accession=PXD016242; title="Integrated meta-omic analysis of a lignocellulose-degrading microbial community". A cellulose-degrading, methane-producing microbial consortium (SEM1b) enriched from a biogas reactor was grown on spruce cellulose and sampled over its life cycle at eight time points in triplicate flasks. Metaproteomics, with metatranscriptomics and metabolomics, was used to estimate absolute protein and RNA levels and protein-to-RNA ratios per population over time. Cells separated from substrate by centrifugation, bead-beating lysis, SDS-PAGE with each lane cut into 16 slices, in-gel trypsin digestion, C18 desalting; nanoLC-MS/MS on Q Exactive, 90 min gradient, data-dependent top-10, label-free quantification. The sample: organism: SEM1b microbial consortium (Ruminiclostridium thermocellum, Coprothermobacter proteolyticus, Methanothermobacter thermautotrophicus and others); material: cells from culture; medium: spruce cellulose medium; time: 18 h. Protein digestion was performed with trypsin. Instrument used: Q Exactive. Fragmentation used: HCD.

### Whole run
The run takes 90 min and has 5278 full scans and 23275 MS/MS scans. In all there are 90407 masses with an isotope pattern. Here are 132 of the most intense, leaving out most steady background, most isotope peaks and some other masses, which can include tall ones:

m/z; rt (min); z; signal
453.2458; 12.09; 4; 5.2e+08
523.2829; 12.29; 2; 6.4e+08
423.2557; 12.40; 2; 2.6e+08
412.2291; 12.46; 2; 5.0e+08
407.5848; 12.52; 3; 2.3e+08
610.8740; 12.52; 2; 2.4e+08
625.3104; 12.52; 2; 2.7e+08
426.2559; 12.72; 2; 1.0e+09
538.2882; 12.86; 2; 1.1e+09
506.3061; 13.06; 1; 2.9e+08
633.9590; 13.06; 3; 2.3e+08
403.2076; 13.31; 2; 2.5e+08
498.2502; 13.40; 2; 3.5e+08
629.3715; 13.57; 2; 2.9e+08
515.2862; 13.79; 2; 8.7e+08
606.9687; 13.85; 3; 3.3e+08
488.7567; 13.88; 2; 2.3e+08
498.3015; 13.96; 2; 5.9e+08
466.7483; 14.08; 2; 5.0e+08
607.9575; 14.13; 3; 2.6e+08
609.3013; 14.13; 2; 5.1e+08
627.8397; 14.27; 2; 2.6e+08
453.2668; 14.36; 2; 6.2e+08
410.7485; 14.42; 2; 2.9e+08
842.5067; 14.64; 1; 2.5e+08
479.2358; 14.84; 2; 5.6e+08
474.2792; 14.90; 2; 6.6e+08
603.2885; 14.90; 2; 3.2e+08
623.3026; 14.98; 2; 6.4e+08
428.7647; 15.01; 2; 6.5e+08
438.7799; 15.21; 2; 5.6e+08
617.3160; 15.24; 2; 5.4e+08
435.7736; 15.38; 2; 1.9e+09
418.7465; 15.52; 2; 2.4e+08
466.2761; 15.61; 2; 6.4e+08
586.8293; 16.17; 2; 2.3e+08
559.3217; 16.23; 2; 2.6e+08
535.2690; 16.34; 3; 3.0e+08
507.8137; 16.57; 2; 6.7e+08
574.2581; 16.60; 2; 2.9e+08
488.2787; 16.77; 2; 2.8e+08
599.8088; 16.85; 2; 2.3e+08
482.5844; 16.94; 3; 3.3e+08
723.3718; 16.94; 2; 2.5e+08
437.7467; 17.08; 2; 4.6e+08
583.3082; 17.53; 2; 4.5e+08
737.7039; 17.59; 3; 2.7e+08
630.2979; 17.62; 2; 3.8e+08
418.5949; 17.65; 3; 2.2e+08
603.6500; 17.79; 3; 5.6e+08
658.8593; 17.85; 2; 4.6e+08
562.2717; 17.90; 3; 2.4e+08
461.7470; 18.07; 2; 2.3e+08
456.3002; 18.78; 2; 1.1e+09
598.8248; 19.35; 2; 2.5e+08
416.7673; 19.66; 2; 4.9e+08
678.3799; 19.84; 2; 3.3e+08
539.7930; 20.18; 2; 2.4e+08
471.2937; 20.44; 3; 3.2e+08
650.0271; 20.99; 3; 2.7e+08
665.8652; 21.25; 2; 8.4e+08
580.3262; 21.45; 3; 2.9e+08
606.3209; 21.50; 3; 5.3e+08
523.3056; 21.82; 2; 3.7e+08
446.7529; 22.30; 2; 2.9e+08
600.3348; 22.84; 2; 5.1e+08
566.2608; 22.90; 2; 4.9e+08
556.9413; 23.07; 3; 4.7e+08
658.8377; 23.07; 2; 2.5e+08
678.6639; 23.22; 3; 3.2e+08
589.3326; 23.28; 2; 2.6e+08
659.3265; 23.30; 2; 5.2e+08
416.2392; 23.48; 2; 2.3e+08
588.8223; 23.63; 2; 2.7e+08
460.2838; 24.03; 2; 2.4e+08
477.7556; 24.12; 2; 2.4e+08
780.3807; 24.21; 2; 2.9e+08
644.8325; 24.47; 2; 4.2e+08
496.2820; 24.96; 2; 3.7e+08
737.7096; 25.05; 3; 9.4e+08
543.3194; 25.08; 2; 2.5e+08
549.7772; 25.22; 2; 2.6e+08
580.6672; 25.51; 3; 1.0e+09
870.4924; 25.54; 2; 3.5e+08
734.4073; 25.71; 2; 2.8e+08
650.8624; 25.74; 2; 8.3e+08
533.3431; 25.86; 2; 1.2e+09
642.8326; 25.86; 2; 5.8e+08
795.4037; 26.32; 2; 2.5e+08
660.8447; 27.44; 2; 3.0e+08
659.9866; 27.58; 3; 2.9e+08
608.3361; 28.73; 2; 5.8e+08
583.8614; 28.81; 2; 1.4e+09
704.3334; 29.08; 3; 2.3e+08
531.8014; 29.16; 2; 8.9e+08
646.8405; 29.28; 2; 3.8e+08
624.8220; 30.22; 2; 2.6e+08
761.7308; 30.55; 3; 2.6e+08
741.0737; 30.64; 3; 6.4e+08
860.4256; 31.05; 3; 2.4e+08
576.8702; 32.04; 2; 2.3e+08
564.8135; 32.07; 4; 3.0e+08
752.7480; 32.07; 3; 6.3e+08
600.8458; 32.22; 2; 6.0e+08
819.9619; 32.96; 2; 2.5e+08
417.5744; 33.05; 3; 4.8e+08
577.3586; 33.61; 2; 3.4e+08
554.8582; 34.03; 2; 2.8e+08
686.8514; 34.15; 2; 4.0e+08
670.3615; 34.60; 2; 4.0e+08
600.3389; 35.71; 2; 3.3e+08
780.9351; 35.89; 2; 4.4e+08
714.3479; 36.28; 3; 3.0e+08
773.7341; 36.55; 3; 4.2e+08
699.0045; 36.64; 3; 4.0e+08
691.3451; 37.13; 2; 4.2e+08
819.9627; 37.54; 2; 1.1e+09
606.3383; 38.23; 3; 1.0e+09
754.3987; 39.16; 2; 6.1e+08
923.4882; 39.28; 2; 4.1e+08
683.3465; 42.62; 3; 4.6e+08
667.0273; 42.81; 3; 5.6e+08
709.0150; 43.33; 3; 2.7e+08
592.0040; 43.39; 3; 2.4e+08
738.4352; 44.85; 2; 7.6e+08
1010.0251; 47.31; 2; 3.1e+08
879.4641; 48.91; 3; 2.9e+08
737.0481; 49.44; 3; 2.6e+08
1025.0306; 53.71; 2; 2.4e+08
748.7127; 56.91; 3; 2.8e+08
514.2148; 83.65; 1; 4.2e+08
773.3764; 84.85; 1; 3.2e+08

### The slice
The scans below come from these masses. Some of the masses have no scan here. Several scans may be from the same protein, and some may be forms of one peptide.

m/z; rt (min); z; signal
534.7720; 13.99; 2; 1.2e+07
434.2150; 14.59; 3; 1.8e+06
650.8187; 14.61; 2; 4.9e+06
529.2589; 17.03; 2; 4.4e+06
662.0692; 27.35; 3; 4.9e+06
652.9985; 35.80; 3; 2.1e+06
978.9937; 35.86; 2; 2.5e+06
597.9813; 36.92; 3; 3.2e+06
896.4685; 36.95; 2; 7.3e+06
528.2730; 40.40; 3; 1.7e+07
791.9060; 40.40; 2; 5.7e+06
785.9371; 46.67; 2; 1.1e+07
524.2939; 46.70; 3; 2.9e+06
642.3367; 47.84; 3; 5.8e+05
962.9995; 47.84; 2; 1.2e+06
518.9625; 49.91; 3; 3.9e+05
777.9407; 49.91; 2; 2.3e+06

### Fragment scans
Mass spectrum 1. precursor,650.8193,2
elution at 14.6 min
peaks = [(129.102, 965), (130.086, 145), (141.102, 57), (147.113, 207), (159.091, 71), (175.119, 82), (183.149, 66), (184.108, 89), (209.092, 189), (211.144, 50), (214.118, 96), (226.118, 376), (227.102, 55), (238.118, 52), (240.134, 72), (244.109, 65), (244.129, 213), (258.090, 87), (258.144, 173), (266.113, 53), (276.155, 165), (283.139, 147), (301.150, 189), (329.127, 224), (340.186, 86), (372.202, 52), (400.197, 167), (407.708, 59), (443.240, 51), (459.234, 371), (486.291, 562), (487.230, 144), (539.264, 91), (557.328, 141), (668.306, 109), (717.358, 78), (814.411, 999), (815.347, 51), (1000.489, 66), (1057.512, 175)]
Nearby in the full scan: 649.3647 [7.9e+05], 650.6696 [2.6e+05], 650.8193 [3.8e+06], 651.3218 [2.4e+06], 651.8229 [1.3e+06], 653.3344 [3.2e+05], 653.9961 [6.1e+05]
Proposed sequence: DKGWPC[Carbamidomethyl]APIEK
Estimated probability: 0.99
Other contenders: none in contention
Protein: Phosphoenolpyruvate carboxykinase [GTP] (pckG, A3DJE3, Acetivibrio thermocellus)
Annotated peaks:
ion	m/z
y7	814.411
y1-H2O	129.102
y4	486.291
b2-H2O	226.118
a4	459.234
int. PC[Carbamidomethyl]A	329.127
b2	244.129
y1	147.113
b3	301.150
y9	1057.512
y2-H2O	258.144
y2	276.155
b3-H2O	283.139
y1-NH3	130.086
b4	487.230
y5	557.328
int. PC[Carbamidomethyl]APIE	668.306
int. PC[Carbamidomethyl]API	539.264
int. PC[Carbamidomethyl]	258.090
int. PIE	340.186
y6	717.358
Imm-W	159.091
int. PI-CO	183.149
y8	1000.489
int. GW	244.109
y7 2+	407.708
b2-NH3	227.102
int. KGW	372.202
b7	815.347
int. PI	211.144

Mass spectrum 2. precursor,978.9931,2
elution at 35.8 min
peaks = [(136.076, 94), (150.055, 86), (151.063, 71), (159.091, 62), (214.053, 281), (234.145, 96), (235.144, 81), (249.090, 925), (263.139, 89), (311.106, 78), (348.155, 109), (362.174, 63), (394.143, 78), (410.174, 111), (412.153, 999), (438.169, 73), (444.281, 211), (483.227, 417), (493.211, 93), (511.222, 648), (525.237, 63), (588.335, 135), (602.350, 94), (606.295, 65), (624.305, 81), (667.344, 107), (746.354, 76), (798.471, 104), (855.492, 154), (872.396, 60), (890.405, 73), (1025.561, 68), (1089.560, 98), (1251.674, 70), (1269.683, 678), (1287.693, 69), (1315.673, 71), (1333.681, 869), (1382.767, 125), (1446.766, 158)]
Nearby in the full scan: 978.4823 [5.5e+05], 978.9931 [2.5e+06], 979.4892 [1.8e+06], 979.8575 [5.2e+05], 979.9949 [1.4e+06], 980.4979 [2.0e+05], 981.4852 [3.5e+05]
Proposed sequence: TM[Oxidation]YVIPFSM[Oxidation]GPIGSPISK
Estimated probability: 0.99
Other contenders: none in contention
Protein: Phosphoenolpyruvate carboxykinase [GTP] (pckG, A3DJE3, Acetivibrio thermocellus)
Annotated peaks:
ion	m/z
b3	412.153
b2	249.090
y13	1333.681
y13-CH4SO	1269.683
b4	511.222
a4	483.227
y4	444.281
y14	1446.766
y9	855.492
y6	588.335
y14-CH4SO	1382.767
int. M[Oxidation]YV	410.174
b3-CH4SO	348.155
y13 2+	667.344
y8	798.471
y11	1089.560
y2	234.145
Imm-Y	136.076
b4-H2O	493.211
int. YV	263.139
int. YV-CO	235.144
b5	624.305
int. M[Oxidation]Y	311.106
b3-H2O	394.143
y13-H2O	1315.673
y11-CH4SO	1025.561
b5-H2O	606.295

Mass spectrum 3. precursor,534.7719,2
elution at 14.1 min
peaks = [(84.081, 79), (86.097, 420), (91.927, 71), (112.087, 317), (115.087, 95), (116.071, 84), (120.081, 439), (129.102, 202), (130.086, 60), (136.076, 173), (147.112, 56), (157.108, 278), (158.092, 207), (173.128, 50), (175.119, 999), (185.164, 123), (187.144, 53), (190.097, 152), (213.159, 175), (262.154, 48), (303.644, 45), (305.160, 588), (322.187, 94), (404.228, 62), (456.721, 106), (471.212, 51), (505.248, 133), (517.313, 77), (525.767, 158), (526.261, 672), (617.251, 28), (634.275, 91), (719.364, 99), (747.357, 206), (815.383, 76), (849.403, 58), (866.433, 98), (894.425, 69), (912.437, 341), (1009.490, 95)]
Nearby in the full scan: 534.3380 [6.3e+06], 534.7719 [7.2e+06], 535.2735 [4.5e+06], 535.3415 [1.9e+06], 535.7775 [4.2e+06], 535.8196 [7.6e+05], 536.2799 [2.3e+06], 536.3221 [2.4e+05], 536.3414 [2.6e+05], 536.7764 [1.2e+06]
Proposed sequence: RPGC[Carbamidomethyl]YLFR
Estimated probability: 0.99
Other contenders: none in contention
Protein: Phosphoenolpyruvate carboxykinase [GTP] (pckG, A3DJE3, Acetivibrio thermocellus)
Annotated peaks:
ion	m/z
y1	175.119
precursor-NH3 2+	526.261
y2-NH3	305.160
Imm-F	120.081
Imm-L/I	86.097
y7	912.437
Imm-R-NH3	112.087
y1-H2O	157.108
y1-NH3	158.092
b6	747.357
Imm-Y	136.076
precursor-H2O 2+	525.767
y7 2+	456.721
a6	719.364
a7	866.433
y2	322.187
b5	634.275
y6	815.383
b7	894.425
b4	471.212
b5-NH3	617.251

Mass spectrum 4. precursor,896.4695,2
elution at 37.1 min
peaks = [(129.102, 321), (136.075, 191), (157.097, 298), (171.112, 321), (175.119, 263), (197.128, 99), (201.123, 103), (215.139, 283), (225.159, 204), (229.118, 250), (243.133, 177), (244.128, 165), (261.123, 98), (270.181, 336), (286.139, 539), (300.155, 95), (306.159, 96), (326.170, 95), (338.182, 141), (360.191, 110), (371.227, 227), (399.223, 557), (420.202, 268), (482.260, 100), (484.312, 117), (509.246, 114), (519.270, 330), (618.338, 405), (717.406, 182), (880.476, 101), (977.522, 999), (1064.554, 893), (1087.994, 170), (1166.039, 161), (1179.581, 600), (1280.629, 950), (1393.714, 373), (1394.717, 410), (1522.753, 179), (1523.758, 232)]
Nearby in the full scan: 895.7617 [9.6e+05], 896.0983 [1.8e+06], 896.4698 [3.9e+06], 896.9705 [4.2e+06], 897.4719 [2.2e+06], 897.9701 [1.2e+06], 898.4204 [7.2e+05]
Proposed sequence: IGVELTDSPYVVVNMR
Estimated probability: 0.99
Other contenders: none in contention
Protein: Phosphoenolpyruvate carboxykinase [GTP] (pckG, A3DJE3, Acetivibrio thermocellus)
Annotated peaks:
ion	m/z
y8	977.522
y11	1280.629
y9	1064.554
y10	1179.581
b4	399.223
int. GVE	286.139
y12 iso1	1394.717
y5	618.338
y12	1393.714
b3	270.181
y4	519.270
int. GV-CO	129.102
b2	171.112
int. GV	157.097
int. LT	215.139
y3	420.202
y1	175.119
int. VE	229.118
y13 iso1	1523.758
a4	371.227
Imm-Y	136.075
y6	717.406
y13	1522.753
int. EL	243.133
int. PYV	360.191
int. VE-CO	201.123
y7	880.476
int. LT-H2O	197.128
int. PY	261.123
y2	306.159

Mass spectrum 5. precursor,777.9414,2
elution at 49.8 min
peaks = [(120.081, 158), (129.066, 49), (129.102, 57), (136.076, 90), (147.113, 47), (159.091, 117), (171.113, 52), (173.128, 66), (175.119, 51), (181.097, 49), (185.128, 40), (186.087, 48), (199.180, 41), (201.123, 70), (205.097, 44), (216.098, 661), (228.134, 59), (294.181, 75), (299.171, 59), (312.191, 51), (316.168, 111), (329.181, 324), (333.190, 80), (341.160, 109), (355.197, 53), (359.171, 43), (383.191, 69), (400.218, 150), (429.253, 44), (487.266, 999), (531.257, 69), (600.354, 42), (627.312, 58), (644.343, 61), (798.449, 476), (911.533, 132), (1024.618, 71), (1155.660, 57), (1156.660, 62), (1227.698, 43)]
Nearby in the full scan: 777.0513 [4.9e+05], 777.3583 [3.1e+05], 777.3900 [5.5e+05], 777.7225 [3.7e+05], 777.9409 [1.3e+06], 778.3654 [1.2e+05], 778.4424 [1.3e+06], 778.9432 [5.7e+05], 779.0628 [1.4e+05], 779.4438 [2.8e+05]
Proposed sequence: TNLAMLIPTIPGWK
Estimated probability: 0.99
Other contenders: none in contention
Protein: Phosphoenolpyruvate carboxykinase [GTP] (pckG, A3DJE3, Acetivibrio thermocellus)
Annotated peaks:
ion	m/z
y4	487.266
b2	216.098
y7	798.449
b3	329.181
b4	400.218
y8	911.533
Imm-W	159.091
y2-NH3	316.168
int. PGW	341.160
y2	333.190
int. IPT-H2O	294.181
y9	1024.618
b4-NH3	383.191
b5	531.257
y10 iso1	1156.660
b6	644.343
int. NL	228.134
int. NLA	299.171
b6-NH3	627.312
y10	1155.660
y1-H2O	129.102
int. IPT	312.191
y1	147.113
int. LAML	429.253
y5	600.354
int. LA	185.128

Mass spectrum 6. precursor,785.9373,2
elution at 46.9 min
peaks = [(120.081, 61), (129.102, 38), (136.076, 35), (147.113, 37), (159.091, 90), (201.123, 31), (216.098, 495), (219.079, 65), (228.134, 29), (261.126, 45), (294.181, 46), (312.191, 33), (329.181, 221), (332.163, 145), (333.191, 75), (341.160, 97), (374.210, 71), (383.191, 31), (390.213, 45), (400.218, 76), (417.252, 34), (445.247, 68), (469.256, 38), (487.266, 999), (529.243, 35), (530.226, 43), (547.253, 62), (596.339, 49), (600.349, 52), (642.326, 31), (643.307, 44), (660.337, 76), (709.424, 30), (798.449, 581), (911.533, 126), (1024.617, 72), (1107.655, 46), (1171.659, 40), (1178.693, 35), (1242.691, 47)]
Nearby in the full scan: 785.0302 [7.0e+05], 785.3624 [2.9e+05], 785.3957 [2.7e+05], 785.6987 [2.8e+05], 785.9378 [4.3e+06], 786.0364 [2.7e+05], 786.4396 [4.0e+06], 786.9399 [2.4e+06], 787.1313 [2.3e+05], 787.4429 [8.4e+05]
Against scan 5, this peptide measures about 15.99 Da heavier. The peaks in common include scan 5's b4, y1, y2, y4, y5, y7, y8 and y9. Moved by the same mass: scan 5's b5 to 547.253, b6 to 660.337, y10 to 1171.659.
Proposed sequence: TNLAM[Oxidation]LIPTIPGWK
Estimated probability: 0.99
Other contenders: none in contention
Protein: Phosphoenolpyruvate carboxykinase [GTP] (pckG, A3DJE3, Acetivibrio thermocellus)
Annotated peaks:
ion	m/z
y4	487.266
y7	798.449
b2	216.098
b3	329.181
int. LAM[Oxidation]	332.163
y8	911.533
int. PGW	341.160
Imm-W	159.091
b6	660.337
b4	400.218
y2	333.191
y9	1024.617
int. M[Oxidation]LI	374.210
int. LAM[Oxidation]L	445.247
int. AM[Oxidation]	219.079
b5	547.253
y5	600.349
b6-CH4SO	596.339
y11	1242.691
y10-CH4SO	1107.655
int. IPT-H2O	294.181
int. M[Oxidation]L	261.126
y3	390.213
b6-NH3	643.307
b5-NH3	530.226
y10	1171.659
y4-H2O	469.256
y1-H2O	129.102
y1	147.113
b5-H2O	529.243
y11-CH4SO	1178.693
int. IPT	312.191
b4-NH3	383.191
b6-H2O	642.326
b7-CH4SO	709.424
int. NL	228.134

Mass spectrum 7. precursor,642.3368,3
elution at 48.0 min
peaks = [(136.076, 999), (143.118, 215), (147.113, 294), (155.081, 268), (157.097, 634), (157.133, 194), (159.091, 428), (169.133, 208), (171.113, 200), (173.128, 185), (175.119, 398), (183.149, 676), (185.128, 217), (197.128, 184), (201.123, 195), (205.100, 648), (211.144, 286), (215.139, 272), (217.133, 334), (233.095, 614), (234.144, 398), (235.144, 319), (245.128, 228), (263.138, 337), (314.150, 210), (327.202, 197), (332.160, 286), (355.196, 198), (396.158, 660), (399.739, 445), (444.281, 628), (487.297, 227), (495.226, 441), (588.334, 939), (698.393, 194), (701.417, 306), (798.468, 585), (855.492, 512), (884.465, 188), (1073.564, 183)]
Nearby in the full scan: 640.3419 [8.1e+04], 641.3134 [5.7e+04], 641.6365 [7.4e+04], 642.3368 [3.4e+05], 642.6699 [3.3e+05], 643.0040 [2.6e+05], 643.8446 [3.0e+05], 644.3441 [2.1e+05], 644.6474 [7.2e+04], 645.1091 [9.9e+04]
Relative to scan 2, this peptide measures about 31.98 Da lighter. The peaks in common include scan 2's y2, y4, y6, y8 and y9.
Proposed sequence: TMYVIPFSMGPIGSPISK
Estimated probability: 0.99
Other contenders: none in contention
Protein: Phosphoenolpyruvate carboxykinase [GTP] (pckG, A3DJE3, Acetivibrio thermocellus)
Annotated peaks:
ion	m/z
Imm-Y	136.076
y6	588.334
int. IP-CO	183.149
b3	396.158
a2	205.100
y4	444.281
b2	233.095
y8	798.468
y9	855.492
y8 2+	399.739
b4	495.226
y2	234.144
int. YV	263.138
int. PF-CO	217.133
int. YV-CO	235.144
y7	701.417
y1	147.113
int. IP	211.144
int. PFS	332.160
int. GP	155.081
int. PF	245.128
int. IG-CO	143.118
int. PFS-H2O	314.150
int. IG	171.113
int. PIGS	355.196
int. IS	201.123
int. IS-CO	173.128
y11	1073.564

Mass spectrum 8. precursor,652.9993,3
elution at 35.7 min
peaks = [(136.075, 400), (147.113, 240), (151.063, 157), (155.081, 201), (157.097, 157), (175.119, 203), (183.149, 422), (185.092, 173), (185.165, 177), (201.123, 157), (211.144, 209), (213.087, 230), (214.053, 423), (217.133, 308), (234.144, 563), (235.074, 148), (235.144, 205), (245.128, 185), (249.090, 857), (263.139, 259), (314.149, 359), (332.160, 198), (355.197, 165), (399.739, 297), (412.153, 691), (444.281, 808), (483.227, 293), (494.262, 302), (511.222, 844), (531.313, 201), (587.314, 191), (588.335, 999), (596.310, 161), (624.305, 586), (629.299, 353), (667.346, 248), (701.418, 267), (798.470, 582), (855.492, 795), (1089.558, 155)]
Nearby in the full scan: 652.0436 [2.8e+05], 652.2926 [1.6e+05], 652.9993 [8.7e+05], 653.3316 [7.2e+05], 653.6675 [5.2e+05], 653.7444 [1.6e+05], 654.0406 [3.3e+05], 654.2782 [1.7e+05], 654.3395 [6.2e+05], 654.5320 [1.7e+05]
The same neutral mass as scan 2, at another charge and at about the same time. Shared peaks include that scan's b5, y2, y4, y6, y8, y9, y11 and y13 2+.
Proposed sequence: TM[Oxidation]YVIPFSM[Oxidation]GPIGSPISK
Estimated probability: 0.99
Other contenders: none in contention
Protein: Phosphoenolpyruvate carboxykinase [GTP] (pckG, A3DJE3, Acetivibrio thermocellus)
Annotated peaks:
ion	m/z
y6	588.335
b2	249.090
b4	511.222
y4	444.281
y9	855.492
b3	412.153
b5	624.305
y8	798.470
y2	234.144
int. IP-CO	183.149
Imm-Y	136.075
int. PFS-H2O	314.149
int. PF-CO	217.133
y8 2+	399.739
a4	483.227
y7	701.418
int. YV	263.139
y13 2+	667.346
y1	147.113
int. IP	211.144
int. YV-CO	235.144
int. GP	155.081
y5	531.313
int. PFS	332.160
int. PF	245.128
b2-CH4SO	185.092
int. PIGS	355.197
a5	596.310
int. IS	201.123
y11	1089.558
int. SM[Oxidation]	235.074

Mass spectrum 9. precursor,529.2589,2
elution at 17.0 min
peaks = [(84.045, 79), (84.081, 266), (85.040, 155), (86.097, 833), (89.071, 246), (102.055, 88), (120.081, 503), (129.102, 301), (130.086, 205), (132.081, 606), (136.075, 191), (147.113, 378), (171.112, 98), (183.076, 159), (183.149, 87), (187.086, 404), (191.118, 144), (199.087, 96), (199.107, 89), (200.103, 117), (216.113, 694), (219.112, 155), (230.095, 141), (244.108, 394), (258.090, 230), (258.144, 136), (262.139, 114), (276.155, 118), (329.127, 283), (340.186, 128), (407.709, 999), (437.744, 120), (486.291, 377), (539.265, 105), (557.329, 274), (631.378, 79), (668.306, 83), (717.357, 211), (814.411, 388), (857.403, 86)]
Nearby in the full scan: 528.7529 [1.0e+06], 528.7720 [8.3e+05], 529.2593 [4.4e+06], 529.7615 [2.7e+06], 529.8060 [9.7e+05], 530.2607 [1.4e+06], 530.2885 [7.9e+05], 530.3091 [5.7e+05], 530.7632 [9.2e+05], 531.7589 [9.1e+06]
Compared with scan 1, the neutral mass is about 243.12 Da lighter. The peaks in common include scan 1's y1, y2, y4, y5, y6, y7 and y7 2+. Shifted by that mass: that scan's b4 to 244.108 (b2 here).
Proposed sequence: GWPC[Carbamidomethyl]APIEK
Estimated probability: 0.99
Other contenders: none in contention
Protein: Phosphoenolpyruvate carboxykinase [GTP] (pckG, A3DJE3, Acetivibrio thermocellus)
Annotated peaks:
ion	m/z
y7 2+	407.709
Imm-L/I	86.097
a2	216.113
b2	244.108
y7	814.411
y1	147.113
y4	486.291
y1-H2O	129.102
int. PC[Carbamidomethyl]A	329.127
y5	557.329
Imm-K-NH3	84.081
int. PC[Carbamidomethyl]	258.090
y6	717.357
y1-NH3	130.086
int. PC[Carbamidomethyl]-CO	230.095
y2-H2O	258.144
int. PIE	340.186
y2	276.155
int. PC[Carbamidomethyl]API	539.265
Imm-E	102.055
int. PC[Carbamidomethyl]APIE	668.306
Imm-E-H2O	84.045

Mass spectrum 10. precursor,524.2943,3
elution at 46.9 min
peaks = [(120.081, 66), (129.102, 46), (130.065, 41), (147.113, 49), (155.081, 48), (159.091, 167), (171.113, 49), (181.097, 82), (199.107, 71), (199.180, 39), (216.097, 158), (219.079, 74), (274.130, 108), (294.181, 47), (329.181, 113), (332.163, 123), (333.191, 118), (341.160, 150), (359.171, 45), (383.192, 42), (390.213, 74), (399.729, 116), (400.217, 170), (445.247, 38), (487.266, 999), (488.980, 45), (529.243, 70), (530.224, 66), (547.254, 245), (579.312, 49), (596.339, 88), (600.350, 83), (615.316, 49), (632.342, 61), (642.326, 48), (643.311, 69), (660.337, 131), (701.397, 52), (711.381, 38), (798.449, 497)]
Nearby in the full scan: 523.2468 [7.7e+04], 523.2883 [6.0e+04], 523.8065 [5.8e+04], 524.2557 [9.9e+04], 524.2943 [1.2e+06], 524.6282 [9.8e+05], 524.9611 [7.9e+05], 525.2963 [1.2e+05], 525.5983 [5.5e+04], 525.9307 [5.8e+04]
The same neutral mass as scan 6, in a different charge state and at about the same time. Shared peaks include scan 6's b5, b6, y1, y2, y3, y4, y5 and y7.
Proposed sequence: TNLAM[Oxidation]LIPTIPGWK
Estimated probability: 0.99
Other contenders: none in contention
Protein: Phosphoenolpyruvate carboxykinase [GTP] (pckG, A3DJE3, Acetivibrio thermocellus)
Annotated peaks:
ion	m/z
y4	487.266
y7	798.449
b5	547.254
b4	400.217
Imm-W	159.091
b2	216.097
int. PGW	341.160
b6	660.337
int. LAM[Oxidation]	332.163
y2	333.191
y7 2+	399.729
b3	329.181
b6-CH4SO	596.339
y5	600.350
int. PT-H2O	181.097
int. AM[Oxidation]	219.079
y3	390.213
int. PT	199.107
b5-H2O	529.243
b6-NH3	643.311
b5-NH3	530.224
a6	632.342
y6	701.397
y1	147.113
int. PT-CO	171.113
int. PG	155.081
b6-H2O	642.326
y1-H2O	129.102
b4-NH3	383.192
int. LAM[Oxidation]L	445.247

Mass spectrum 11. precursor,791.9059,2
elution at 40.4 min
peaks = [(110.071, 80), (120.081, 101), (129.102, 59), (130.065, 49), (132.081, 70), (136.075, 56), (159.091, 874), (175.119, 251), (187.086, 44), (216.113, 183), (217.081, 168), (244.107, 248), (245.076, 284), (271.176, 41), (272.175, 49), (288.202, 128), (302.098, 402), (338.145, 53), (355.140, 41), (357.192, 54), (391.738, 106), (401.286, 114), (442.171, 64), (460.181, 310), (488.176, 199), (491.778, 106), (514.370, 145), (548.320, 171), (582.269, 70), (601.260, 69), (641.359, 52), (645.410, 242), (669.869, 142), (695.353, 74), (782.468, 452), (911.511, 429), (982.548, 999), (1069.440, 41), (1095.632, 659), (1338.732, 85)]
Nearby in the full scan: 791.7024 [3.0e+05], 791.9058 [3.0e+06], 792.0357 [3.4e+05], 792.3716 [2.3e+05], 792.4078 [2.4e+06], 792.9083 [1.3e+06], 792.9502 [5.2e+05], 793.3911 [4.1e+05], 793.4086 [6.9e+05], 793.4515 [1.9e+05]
Proposed sequence: DEGWLAEHMLILR
Estimated probability: 0.99
Other contenders: none in contention
Protein: Phosphoenolpyruvate carboxykinase [GTP] (pckG, A3DJE3, Acetivibrio thermocellus)
Annotated peaks:
ion	m/z
y8	982.548
Imm-W	159.091
y9	1095.632
y6	782.468
y7	911.511
b3	302.098
a4	460.181
b2	245.076
y1	175.119
int. GW	244.107
y5	645.410
b4	488.176
int. GW-CO	216.113
y9 2+	548.320
a2	217.081
y4	514.370
y11 2+	669.869
y2	288.202
y3	401.286
y8 2+	491.778
y6 2+	391.738
y11	1338.732
Imm-H	110.071
b5	601.260
int. GWL	357.192
int. AEH	338.145
y10 2+	641.359
y2-NH3	271.176
b9	1069.440

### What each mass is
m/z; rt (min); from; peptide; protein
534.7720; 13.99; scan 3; RPGC[Carbamidomethyl]YLFR; pckG
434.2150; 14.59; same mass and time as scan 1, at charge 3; DKGWPC[Carbamidomethyl]APIEK; pckG
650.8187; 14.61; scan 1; DKGWPC[Carbamidomethyl]APIEK; pckG
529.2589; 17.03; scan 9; GWPC[Carbamidomethyl]APIEK; pckG
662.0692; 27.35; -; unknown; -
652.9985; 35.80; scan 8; TM[Oxidation]YVIPFSM[Oxidation]GPIGSPISK; pckG
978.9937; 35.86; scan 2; TM[Oxidation]YVIPFSM[Oxidation]GPIGSPISK; pckG
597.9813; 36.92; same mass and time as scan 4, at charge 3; IGVELTDSPYVVVNMR; pckG
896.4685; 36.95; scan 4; IGVELTDSPYVVVNMR; pckG
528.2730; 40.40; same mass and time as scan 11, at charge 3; DEGWLAEHMLILR; pckG
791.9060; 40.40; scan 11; DEGWLAEHMLILR; pckG
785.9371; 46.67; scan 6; TNLAM[Oxidation]LIPTIPGWK; pckG
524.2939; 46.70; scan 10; TNLAM[Oxidation]LIPTIPGWK; pckG
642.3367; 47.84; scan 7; TMYVIPFSMGPIGSPISK; pckG
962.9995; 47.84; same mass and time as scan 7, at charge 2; TMYVIPFSMGPIGSPISK; pckG
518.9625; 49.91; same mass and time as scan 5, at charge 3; TNLAMLIPTIPGWK; pckG
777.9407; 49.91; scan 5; TNLAMLIPTIPGWK; pckG

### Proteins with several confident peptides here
- Scans 1, 2, 3, 4, 5, 6, 7, 8, 9, 10 and 11: 7 peptides of Phosphoenolpyruvate carboxykinase [GTP] (pckG, A3DJE3, Acetivibrio thermocellus). These scans cover residues 59-66, 117-150, 186-196, 237-249 and 271-284 of its 605 residues.